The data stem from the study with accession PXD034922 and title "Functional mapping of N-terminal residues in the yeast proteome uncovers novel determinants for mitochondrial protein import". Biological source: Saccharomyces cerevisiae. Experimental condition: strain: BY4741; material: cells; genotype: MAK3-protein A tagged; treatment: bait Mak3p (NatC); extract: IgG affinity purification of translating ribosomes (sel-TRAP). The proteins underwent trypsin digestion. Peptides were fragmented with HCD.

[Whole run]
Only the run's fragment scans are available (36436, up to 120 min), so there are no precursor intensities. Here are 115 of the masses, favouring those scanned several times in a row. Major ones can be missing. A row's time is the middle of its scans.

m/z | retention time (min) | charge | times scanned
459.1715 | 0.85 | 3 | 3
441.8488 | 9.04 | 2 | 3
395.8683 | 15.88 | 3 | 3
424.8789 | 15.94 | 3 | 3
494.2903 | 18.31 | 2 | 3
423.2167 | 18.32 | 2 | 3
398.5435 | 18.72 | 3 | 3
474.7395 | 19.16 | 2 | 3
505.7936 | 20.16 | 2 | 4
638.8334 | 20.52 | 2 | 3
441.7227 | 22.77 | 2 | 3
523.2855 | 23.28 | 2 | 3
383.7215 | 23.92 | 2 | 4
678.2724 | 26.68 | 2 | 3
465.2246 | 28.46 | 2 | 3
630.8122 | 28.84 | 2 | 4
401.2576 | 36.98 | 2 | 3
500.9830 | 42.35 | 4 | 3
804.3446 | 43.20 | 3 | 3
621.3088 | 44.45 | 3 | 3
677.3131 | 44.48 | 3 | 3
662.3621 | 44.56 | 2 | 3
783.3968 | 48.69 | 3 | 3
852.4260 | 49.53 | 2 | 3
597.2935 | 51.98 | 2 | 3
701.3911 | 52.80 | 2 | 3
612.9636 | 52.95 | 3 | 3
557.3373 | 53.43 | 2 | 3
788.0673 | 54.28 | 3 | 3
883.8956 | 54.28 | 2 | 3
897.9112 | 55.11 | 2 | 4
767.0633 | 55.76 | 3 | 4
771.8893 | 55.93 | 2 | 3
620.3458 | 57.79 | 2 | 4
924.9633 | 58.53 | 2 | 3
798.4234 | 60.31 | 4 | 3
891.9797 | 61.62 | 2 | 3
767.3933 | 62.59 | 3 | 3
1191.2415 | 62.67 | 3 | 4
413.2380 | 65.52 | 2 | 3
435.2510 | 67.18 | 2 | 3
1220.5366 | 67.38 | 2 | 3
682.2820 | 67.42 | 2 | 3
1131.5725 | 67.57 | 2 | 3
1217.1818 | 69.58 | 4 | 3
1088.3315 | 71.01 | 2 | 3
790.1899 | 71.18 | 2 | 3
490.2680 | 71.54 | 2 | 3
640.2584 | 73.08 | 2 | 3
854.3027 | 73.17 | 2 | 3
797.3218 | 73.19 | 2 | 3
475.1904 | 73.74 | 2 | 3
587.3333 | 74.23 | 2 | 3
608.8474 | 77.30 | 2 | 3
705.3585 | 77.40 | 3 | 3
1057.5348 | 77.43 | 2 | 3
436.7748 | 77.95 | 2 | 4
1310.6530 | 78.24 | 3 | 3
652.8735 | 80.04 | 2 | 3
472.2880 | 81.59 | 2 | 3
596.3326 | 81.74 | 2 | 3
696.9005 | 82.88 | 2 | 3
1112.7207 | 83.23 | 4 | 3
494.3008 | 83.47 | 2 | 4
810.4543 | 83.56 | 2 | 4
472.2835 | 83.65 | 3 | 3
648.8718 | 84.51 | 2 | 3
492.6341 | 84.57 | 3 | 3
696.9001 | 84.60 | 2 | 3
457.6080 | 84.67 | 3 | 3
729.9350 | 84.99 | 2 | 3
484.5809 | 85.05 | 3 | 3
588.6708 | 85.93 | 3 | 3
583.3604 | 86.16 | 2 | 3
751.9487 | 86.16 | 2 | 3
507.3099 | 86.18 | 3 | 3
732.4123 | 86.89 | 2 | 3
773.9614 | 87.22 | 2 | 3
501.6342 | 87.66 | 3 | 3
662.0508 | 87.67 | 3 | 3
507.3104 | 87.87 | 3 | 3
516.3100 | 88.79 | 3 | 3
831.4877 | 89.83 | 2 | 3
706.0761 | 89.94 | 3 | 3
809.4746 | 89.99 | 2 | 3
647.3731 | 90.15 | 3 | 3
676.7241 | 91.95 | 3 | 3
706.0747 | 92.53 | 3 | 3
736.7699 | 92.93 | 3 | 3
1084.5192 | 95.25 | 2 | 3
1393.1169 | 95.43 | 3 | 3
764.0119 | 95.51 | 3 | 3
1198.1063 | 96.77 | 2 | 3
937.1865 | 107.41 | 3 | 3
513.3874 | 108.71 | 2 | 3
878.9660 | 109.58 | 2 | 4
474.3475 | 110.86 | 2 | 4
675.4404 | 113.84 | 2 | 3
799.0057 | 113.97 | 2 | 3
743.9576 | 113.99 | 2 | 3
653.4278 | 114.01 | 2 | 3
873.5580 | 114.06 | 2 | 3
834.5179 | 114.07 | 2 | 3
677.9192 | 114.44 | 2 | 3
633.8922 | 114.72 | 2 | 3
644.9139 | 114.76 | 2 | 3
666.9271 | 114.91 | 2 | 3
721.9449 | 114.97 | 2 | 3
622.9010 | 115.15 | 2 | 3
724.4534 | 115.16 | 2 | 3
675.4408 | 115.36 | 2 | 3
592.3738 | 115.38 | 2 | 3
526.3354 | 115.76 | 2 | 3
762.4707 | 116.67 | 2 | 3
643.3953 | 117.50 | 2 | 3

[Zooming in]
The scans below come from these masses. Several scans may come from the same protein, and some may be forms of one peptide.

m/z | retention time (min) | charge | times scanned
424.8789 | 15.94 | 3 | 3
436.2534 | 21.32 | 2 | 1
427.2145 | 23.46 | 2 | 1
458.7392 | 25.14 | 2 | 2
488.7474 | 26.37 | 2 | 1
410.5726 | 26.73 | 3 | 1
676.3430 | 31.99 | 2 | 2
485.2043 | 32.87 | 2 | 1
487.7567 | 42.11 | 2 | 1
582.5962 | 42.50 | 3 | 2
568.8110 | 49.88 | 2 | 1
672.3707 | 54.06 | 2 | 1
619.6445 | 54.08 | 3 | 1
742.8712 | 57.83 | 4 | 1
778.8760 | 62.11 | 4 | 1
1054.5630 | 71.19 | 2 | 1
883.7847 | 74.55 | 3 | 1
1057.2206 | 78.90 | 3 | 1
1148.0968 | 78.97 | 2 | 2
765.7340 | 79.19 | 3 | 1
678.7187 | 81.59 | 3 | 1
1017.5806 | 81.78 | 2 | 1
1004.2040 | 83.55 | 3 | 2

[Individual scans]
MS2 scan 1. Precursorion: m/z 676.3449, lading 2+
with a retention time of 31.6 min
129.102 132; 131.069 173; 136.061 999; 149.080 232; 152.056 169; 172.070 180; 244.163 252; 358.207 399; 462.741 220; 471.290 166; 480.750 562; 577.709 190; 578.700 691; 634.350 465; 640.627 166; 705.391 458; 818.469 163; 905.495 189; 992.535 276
Peptide candidates: {"GNTSSSIAYINPK": "high"}
Identified fragments:
244.163 y2
358.207 y3
471.290 y4
634.350 y5
705.391 y6
818.469 y7
905.495 y8
992.535 y9
172.070 b2
129.102 y1-H2O

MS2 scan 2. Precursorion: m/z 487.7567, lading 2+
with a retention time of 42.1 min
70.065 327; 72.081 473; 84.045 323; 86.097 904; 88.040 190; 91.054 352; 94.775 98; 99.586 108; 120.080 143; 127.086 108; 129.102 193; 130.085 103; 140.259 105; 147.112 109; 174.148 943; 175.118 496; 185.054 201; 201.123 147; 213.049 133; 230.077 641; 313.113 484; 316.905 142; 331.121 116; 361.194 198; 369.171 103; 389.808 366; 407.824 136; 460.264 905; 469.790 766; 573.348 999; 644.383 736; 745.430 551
Peptide candidates: {"DNTAIVWR": "high"}
Identified fragments:
175.118 y1
361.194 y2
460.264 y3
573.348 y4
644.383 y5
745.430 y6
230.077 b2
331.121 b3
213.049 b2-NH3
313.113 b3-H2O
88.040 a1
72.081 Imm-V
86.097 Imm-L/I

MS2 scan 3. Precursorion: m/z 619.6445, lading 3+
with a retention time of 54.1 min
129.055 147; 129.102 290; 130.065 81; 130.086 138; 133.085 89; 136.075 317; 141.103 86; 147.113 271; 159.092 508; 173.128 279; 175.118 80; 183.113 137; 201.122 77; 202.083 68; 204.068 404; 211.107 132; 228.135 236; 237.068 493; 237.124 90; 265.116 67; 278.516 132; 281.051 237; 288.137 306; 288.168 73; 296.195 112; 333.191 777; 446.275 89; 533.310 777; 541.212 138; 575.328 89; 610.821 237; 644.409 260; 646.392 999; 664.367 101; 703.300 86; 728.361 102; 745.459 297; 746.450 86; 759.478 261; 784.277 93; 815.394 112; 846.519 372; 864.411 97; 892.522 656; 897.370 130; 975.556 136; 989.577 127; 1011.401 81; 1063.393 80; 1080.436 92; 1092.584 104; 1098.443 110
Peptide candidates: {"LNSSHDNENSLLSLWK": "high"}
Identified fragments:
147.113 y1
333.191 y2
446.275 y3
533.310 y4
646.392 y5
759.478 y6
846.519 y7
728.361 y12²⁺
815.394 y14²⁺
228.135 b2
897.370 b8
1011.401 b9
1098.443 b10
129.102 y1-H2O
130.086 y1-NH3
211.107 b2-NH3
1080.436 b10-H2O
541.212 b10-NH3²⁺
173.128 int. SL-CO
183.113 int. SL-H2O
201.122 int. SL
202.083 int. NS
159.092 Imm-W

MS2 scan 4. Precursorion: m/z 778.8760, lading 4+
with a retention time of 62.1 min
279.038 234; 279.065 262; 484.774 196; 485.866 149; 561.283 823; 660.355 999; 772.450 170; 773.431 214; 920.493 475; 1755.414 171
Peptide candidates: {"MSPYELVQHKEESDEIGGYFIVN(deam)GIEK": "low"}
Identified fragments:
561.283 y5
660.355 y6
773.431 y7
920.493 y8

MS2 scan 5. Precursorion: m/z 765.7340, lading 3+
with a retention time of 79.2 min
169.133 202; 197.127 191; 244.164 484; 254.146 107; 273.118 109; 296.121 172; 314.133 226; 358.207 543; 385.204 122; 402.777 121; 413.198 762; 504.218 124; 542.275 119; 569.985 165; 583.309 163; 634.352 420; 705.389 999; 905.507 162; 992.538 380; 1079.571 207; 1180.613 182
Relative to scan 1, this peptide measures about 943.50 Da heavier. Recurring here: that scan's y2, y3, y5, y6, y8 and y9.
Peptide candidates: {"(ac)-SSPVIGITFGNTSSSIAYINPK": "high"}
Identified fragments:
244.164 y2
358.207 y3
634.352 y5
705.389 y6
905.507 y8
992.538 y9
1079.571 y10
1180.613 y11
314.133 b3
413.198 b4
583.309 b6
296.121 b3-H2O
385.204 a4
169.133 int. PV-CO
197.127 int. PV
273.118 int. GNT

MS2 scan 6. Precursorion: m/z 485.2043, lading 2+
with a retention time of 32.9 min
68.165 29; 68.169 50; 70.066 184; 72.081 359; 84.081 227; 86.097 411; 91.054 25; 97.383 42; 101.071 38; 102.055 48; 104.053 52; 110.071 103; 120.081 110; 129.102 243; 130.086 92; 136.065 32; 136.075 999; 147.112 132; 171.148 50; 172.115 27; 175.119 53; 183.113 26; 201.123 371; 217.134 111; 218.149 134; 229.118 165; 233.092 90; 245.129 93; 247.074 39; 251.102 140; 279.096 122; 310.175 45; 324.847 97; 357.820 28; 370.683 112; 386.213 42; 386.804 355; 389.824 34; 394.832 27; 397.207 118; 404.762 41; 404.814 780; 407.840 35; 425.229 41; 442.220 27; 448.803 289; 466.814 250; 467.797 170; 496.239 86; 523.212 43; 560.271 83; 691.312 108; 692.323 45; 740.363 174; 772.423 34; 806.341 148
Peptide candidates: {"YDMYSYK": "high"}
Identified fragments:
147.112 y1
310.175 y2
397.207 y3
560.271 y4
691.312 y5
806.341 y6
279.096 b2
129.102 y1-H2O
130.086 y1-NH3
251.102 a2
84.081 Imm-K-NH3
104.053 Imm-M
136.075 Imm-Y

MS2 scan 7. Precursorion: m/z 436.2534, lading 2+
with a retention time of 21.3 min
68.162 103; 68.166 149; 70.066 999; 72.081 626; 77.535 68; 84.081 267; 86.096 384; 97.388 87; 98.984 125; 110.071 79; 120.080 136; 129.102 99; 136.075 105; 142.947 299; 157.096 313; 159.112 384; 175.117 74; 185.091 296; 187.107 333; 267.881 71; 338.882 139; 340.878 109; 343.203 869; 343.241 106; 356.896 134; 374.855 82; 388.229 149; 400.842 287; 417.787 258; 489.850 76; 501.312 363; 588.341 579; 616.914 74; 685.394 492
Peptide candidates: {"VSPSLVNR": "high"}
Identified fragments:
175.117 y1
388.229 y3
501.312 y4
588.341 y5
685.394 y6
343.203 y6²⁺
187.107 b2
159.112 a2
157.096 int. SP-CO
185.091 int. SP
70.066 Imm-P
72.081 Imm-V
86.096 Imm-L/I

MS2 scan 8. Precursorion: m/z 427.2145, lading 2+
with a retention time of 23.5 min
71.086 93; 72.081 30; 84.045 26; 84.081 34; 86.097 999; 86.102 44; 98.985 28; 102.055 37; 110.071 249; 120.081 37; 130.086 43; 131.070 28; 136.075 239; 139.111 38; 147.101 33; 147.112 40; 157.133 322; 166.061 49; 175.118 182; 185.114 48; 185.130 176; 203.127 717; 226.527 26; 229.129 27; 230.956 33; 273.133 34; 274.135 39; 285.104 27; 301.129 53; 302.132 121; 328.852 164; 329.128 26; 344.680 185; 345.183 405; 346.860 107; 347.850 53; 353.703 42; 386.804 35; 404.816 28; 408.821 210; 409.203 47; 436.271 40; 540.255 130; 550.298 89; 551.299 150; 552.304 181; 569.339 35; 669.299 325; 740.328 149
Peptide candidates: {"LAEMYAR": "fairly high"}
Identified fragments:
175.118 y1
540.255 y4
669.299 y5
740.328 y6
185.130 b2
229.129 y2-NH3
157.133 a2
84.045 Imm-E-H2O
86.097 Imm-L/I
102.055 Imm-E
136.075 Imm-Y

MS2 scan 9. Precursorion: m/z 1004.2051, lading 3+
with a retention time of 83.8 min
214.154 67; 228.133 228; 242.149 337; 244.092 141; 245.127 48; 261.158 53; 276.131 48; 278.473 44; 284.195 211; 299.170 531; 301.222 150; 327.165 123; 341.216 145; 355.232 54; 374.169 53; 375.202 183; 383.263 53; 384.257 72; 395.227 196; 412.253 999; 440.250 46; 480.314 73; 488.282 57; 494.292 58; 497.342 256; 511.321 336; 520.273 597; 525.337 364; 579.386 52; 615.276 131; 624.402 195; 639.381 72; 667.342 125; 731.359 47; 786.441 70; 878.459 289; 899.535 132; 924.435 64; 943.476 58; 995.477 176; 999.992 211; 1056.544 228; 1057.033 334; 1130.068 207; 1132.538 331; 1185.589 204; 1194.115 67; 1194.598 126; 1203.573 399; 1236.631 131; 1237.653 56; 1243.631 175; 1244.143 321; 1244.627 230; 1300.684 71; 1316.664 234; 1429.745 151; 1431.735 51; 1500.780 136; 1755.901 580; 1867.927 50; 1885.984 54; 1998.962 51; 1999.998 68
Peptide candidates: {"IGLQIVQFINEPSAALLAHAEQFPFEK": "high"}
Identified fragments:
520.273 y4
667.342 y5
924.435 y7
995.477 y8
1132.538 y9
1203.573 y10
1316.664 y11
1429.745 y12
1500.780 y13
1755.901 y16
878.459 y16²⁺
1998.962 y18
999.992 y18²⁺
1056.544 y19²⁺
1130.068 y20²⁺
1194.115 y21²⁺
1243.631 y22²⁺
284.195 b3
412.253 b4
525.337 b5
624.402 b6
899.535 b8
1867.927 y17-NH3
1185.589 y21-NH3²⁺
395.227 b4-NH3
1237.653 b23-NH3²⁺
384.257 a4
497.342 a5
214.154 int. LQ-CO
228.133 int. VQ
242.149 int. LQ
244.092 int. NE
245.127 int. FP
261.158 int. FI
276.131 int. QF
299.170 int. GLQ
327.165 int. PSAA
341.216 int. QIV
355.232 int. LQI
374.169 int. PFE
375.202 int. VQF
440.250 int. PSAAL
488.282 int. IVQF
1244.143 y22²⁺ iso1

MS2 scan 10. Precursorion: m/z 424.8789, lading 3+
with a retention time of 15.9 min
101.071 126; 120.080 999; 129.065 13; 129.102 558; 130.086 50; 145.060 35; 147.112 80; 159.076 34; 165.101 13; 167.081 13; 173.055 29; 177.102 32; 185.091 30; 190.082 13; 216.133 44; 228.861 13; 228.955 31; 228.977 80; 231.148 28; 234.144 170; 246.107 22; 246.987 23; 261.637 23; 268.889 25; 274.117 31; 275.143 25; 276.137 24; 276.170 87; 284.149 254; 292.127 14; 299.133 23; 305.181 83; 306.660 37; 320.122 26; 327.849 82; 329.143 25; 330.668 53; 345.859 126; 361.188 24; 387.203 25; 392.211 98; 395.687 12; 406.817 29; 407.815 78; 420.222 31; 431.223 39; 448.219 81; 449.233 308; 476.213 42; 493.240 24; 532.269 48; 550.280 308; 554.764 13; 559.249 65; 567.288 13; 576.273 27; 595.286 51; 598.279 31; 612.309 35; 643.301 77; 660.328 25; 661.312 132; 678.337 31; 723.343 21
Peptide candidates: {"FKN(deam)GFQTGSASK": "fairly high"}
Identified fragments:
147.112 y1
234.144 y2
305.181 y3
392.211 y4
449.233 y5
550.280 y6
678.337 y7
276.170 b2
448.219 b4
595.286 b5
723.343 b6
129.102 y1-H2O
130.086 y1-NH3
216.133 y2-H2O
431.223 y5-H2O
532.269 y6-H2O
660.328 y7-H2O
661.312 y7-NH3
330.668 y7-H2O²⁺
476.213 b9-NH3²⁺
420.222 a4
567.288 a5
145.060 int. GS
159.076 int. TG
173.055 int. N(deam)G
246.107 int. TGS
320.122 int. N(deam)GF
101.071 Imm-Q
120.080 Imm-F

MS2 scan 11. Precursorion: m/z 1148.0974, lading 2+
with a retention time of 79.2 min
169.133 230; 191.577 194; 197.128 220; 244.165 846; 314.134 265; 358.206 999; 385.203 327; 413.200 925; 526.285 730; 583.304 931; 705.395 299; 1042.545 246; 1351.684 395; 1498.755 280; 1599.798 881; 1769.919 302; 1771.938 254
The same neutral mass as scan 5, in a different charge state and at about the same time. The peaks in common include that scan's b3, b4, b6, y2, y3 and y6.
Peptide candidates: {"(ac)-SSPVIGITFGNTSSSIAYINPK": "fairly high"}
Identified fragments:
244.165 y2
358.206 y3
705.395 y6
1351.684 y13
1498.755 y14
1599.798 y15
1769.919 y17
314.134 b3
413.200 b4
526.285 b5
583.304 b6
169.133 int. PV-CO
197.128 int. PV

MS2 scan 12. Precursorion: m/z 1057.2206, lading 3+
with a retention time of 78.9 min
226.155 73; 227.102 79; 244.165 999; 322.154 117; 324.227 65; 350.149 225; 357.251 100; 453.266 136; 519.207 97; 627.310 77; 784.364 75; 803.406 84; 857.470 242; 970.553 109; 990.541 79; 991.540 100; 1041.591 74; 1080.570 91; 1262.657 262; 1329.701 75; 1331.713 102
Peptide candidates: {"YWPIIEPSVSQQIVDGTNTALSENVAIPK": "low"}
Identified fragments:
244.165 y2
357.251 y3
857.470 y8
970.553 y9
1041.591 y10
350.149 b2
226.155 y2-H2O
322.154 a2
227.102 int. EP
324.227 int. PII
453.266 int. PIIE
627.310 int. PSVSQQ

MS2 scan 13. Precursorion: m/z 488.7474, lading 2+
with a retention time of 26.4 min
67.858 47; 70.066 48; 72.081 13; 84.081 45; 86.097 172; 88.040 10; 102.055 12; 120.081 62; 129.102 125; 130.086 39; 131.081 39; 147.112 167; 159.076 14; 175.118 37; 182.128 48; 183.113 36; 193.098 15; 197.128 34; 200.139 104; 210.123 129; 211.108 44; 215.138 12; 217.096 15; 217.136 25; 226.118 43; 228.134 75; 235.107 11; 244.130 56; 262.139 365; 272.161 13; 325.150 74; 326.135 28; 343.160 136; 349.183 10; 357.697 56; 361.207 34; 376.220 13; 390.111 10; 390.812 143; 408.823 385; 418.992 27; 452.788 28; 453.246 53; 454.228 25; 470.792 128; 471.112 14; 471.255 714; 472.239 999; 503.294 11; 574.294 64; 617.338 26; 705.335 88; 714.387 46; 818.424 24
Peptide candidates: {"SAIMNVGER": "low"}
Identified fragments:
175.118 y1
574.294 y5
705.335 y6
818.424 y7
159.076 b2
272.161 b3
131.081 a2
72.081 Imm-V
86.097 Imm-L/I
102.055 Imm-E

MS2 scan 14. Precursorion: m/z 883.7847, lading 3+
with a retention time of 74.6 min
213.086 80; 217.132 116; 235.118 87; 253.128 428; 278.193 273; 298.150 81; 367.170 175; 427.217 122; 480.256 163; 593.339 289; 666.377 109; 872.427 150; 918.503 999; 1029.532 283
Peptide candidates: {"KWPTIDMPFSETGIQPDIIINPH": "fairly high"}
Identified fragments:
253.128 y2
367.170 y3
480.256 y4
593.339 y5
918.503 y8
872.427 b7
235.118 y2-H2O
1029.532 y9-NH3
298.150 b2-NH3
213.086 int. PD
427.217 int. PTID
666.377 int. PDIIIN

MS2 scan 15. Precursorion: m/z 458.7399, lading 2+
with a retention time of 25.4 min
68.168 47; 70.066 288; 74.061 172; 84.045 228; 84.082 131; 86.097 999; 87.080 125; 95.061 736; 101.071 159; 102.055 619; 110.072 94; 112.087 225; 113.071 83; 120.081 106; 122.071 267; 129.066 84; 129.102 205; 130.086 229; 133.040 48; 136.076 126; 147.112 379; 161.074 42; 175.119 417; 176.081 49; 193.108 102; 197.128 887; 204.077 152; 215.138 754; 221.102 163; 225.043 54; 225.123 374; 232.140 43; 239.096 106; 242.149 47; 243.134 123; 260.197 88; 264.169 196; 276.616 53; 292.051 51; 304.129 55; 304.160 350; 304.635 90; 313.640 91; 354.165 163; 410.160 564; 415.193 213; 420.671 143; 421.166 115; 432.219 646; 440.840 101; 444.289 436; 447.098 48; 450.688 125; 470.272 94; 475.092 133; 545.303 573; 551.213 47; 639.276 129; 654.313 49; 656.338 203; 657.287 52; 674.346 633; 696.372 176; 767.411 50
Peptide candidates: {"ELELQER": "fairly high"}
Identified fragments:
175.119 y1
304.160 y2
432.219 y3
545.303 y4
674.346 y5
243.134 b2
415.193 y3-NH3
656.338 y5-H2O
225.123 b2-H2O
354.165 b3-H2O
102.055 a1
215.138 a2
242.149 int. LQ
84.045 Imm-E-H2O
86.097 Imm-L/I
101.071 Imm-Q
112.087 Imm-R-NH3

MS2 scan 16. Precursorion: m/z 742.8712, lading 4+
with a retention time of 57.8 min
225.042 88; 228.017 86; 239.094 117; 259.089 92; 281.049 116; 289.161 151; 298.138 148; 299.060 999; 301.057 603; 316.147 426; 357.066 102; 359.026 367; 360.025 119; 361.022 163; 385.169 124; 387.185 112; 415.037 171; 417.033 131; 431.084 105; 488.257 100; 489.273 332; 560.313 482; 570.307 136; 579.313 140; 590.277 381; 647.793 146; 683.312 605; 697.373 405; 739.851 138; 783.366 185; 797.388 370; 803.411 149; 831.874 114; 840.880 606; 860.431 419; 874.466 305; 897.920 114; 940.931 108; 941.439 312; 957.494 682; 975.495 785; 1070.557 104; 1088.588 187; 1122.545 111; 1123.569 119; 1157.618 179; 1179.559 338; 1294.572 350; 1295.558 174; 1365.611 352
Peptide candidates: {"KTLSNATSATISIDSLADGFDYHASINR": "high"}
Identified fragments:
289.161 y2
489.273 y4
560.313 y5
697.373 y6
860.431 y7
1179.559 y10
590.277 y10²⁺
1294.572 y11
647.793 y11²⁺
1365.611 y12
683.312 y12²⁺
739.851 y13²⁺
783.366 y14²⁺
840.880 y15²⁺
940.931 y17²⁺
874.466 b9
975.495 b10
488.257 b10²⁺
1088.588 b11
831.874 y15-H2O²⁺
957.494 b10-H2O
1157.618 b12-H2O
579.313 b12-H2O²⁺
298.138 int. SID-H2O
316.147 int. SID
387.185 int. DSLA

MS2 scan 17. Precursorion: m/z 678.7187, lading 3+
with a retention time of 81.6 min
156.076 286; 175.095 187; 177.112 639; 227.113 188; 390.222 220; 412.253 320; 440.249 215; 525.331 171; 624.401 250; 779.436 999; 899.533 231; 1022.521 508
Relative to scan 9, this peptide measures about 976.46 Da lighter. Recurring here: that scan's b4, b5, b6 and b8. Moved by the same mass, divided by the ion's charge: that scan's y9 to 156.076 (y1 here), y10 to 227.113 (y2 here), y16 to 779.436 (y8 here), y16²⁺ to 390.222 (y8²⁺ here), y18 to 1022.521 (y10 here).
Peptide candidates: {"IGLQIVQFINEPSAALLAH": "fairly high"}
Identified fragments:
156.076 y1
227.113 y2
779.436 y8
390.222 y8²⁺
1022.521 y10
412.253 b4
525.331 b5
624.401 b6
899.533 b8
440.249 int. PSAAL

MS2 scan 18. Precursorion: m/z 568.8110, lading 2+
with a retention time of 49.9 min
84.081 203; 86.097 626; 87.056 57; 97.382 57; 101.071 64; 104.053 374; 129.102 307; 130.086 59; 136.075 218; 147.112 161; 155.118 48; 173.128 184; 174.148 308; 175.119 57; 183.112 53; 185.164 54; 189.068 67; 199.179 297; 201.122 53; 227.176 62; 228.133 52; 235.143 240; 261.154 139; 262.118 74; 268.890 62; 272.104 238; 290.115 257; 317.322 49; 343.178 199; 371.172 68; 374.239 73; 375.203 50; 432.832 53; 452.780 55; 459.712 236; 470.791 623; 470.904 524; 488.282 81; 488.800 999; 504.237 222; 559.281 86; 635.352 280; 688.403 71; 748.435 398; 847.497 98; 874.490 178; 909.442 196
Peptide candidates: {"MGTVIFNLNK": "high"}
Identified fragments:
147.112 y1
261.154 y2
374.239 y3
488.282 y4
635.352 y5
748.435 y6
847.497 y7
189.068 b2
290.115 b3
129.102 y1-H2O
130.086 y1-NH3
272.104 b3-H2O
371.172 b4-H2O
262.118 a3
375.203 int. IFN
84.081 Imm-K-NH3
86.097 Imm-L/I
87.056 Imm-N
104.053 Imm-M

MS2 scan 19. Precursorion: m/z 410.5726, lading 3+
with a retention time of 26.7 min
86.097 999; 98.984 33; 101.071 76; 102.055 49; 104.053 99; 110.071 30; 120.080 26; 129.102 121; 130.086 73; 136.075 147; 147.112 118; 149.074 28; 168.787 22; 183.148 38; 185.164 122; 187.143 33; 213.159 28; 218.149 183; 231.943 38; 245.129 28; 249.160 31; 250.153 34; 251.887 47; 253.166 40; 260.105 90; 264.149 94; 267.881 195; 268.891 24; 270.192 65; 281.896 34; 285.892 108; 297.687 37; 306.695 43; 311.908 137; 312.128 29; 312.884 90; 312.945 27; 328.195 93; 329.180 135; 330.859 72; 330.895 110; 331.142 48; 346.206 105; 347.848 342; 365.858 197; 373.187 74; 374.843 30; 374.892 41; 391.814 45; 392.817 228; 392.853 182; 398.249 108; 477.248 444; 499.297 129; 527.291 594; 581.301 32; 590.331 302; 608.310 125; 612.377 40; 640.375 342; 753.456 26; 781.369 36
Peptide candidates: {"LRQELLMQAK": "high"}
Identified fragments:
147.112 y1
218.149 y2
346.206 y3
477.248 y4
590.331 y5
270.192 b2
398.249 b3
527.291 b4
264.149 b4²⁺
640.375 b5
753.456 b6
129.102 y1-H2O
130.086 y1-NH3
328.195 y3-H2O
329.180 y3-NH3
253.166 b2-NH3
499.297 a4
612.377 a5
245.129 int. LM
260.105 int. MQ
331.142 int. MQA
373.187 int. LMQ
86.097 Imm-L/I
101.071 Imm-Q
102.055 Imm-E
104.053 Imm-M

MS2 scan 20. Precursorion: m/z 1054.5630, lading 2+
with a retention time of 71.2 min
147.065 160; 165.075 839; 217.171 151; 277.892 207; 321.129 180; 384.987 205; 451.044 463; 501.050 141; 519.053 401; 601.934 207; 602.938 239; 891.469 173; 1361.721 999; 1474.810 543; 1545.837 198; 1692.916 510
Peptide candidates: {"AGSTVFALGTNVVSTGLGTIDK": "low"}
Identified fragments:
891.469 y9
1361.721 y14
1474.810 y15
1545.837 y16
1692.916 y17

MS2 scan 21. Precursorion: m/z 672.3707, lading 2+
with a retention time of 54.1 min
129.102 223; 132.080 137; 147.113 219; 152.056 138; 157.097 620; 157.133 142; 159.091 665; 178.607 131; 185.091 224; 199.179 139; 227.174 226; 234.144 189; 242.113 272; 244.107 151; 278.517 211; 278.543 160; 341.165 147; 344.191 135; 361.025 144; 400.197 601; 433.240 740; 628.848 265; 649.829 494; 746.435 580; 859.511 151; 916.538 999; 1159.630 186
Peptide candidates: {"SPGWGITLVAQSK": "high"}
Identified fragments:
147.113 y1
234.144 y2
433.240 y4
746.435 y7
859.511 y8
916.538 y9
1159.630 y11
628.848 y12²⁺
185.091 b2
242.113 b3
129.102 y1-H2O
344.191 y3-H2O
157.097 a2
244.107 int. GW
159.091 Imm-W

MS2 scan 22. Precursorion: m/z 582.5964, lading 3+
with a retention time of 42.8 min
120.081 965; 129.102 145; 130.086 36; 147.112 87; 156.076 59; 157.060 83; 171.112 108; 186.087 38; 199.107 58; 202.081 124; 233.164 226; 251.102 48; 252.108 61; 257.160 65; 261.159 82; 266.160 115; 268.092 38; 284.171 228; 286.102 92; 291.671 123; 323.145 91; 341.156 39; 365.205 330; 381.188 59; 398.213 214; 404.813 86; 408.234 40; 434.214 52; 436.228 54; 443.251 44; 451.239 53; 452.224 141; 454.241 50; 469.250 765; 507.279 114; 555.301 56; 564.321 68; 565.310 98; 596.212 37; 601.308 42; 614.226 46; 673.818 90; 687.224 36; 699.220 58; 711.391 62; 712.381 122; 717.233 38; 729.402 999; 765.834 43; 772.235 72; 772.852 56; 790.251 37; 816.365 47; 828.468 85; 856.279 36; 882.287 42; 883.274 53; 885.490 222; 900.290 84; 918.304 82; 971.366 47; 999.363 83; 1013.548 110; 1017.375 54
Peptide candidates: none found

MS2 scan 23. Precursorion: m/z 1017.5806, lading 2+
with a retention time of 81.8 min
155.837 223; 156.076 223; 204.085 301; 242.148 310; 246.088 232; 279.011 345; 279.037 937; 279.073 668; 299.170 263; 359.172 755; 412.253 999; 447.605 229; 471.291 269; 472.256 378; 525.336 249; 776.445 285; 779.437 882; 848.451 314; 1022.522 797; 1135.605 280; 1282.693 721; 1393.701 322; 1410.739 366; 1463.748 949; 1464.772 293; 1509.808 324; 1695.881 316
Same neutral mass as scan 17, at another charge and at about the same time. Recurring here: that scan's b4, b5, y1, y8 and y10.
Peptide candidates: {"IGLQIVQFINEPSAALLAH": "fairly high"}
Identified fragments:
156.076 y1
779.437 y8
1022.522 y10
1135.605 y11
1410.739 y13
1509.808 y14
412.253 b4
525.336 b5
1393.701 y13-NH3
242.148 int. LQ
299.170 int. GLQ

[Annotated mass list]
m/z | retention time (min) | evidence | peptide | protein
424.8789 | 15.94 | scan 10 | FKN(deam)GFQTGSASK | RPL37A
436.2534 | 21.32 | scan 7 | VSPSLVNR | RCL1
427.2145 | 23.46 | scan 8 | LAEMYAR | FOL2
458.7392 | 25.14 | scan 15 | ELELQER | SVL3 (or a close relative)
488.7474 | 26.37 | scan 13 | SAIMNVGER (only a guess) | SHM1, if the peptide is right
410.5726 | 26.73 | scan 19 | LRQELLMQAK | SVL3
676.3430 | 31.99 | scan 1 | GNTSSSIAYINPK | SSZ1
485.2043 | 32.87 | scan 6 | YDMYSYK | TCB2
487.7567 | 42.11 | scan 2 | DNTAIVWR | UTP13
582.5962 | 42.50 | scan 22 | unlabelled | -
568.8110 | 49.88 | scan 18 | MGTVIFNLNK | TCB2
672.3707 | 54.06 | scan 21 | SPGWGITLVAQSK | RCL1
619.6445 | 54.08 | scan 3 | LNSSHDNENSLLSLWK | SVL3
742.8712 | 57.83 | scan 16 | KTLSNATSATISIDSLADGFDYHASINR | SSZ1
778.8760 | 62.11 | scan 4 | MSPYELVQHKEESDEIGGYFIVN(deam)GIEK (uncertain) | RPA135, if the peptide is right
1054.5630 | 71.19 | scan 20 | AGSTVFALGTNVVSTGLGTIDK (uncertain) | TCB2, if the peptide is right
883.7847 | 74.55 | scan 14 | KWPTIDMPFSETGIQPDIIINPH | RPA135
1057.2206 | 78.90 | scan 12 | YWPIIEPSVSQQIVDGTNTALSENVAIPK (uncertain) | TCB2, if the peptide is right
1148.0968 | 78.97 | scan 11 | (ac)-SSPVIGITFGNTSSSIAYINPK | SSZ1
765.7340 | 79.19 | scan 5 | (ac)-SSPVIGITFGNTSSSIAYINPK | SSZ1
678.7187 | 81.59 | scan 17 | IGLQIVQFINEPSAALLAH | SSZ1
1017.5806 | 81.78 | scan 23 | IGLQIVQFINEPSAALLAH | SSZ1
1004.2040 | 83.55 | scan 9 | IGLQIVQFINEPSAALLAHAEQFPFEK | SSZ1

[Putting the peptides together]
- Scans 1, 5, 9, 11, 16, 17 and 23: 5 peptides of Ribosome-associated complex subunit SSZ1 (SSZ1, P38788). These scans cover residues 2-23, 164-190 and 271-298 of its 538 residues.
- Scans 3, 15 and 19: 3 peptides of Styryl dye vacuolar localization protein 3 (SVL3, Q03088). These scans cover residues 267-282, 386-395 and 519-525 of its 825 residues. 1 of the peptides could also come from a close relative.
- Scans 6 and 18: 2 peptides of Tricalbin-2 (TCB2, P48231). These scans cover residues 459-468 and 833-839 of its 1178 residues. Scans 12 and 20 may belong here too.
- Scans 7 and 21: 2 peptides of rRNA processing protein RCL1 (RCL1, Q08096). These scans cover residues 200-207 and 238-250 of its 367 residues.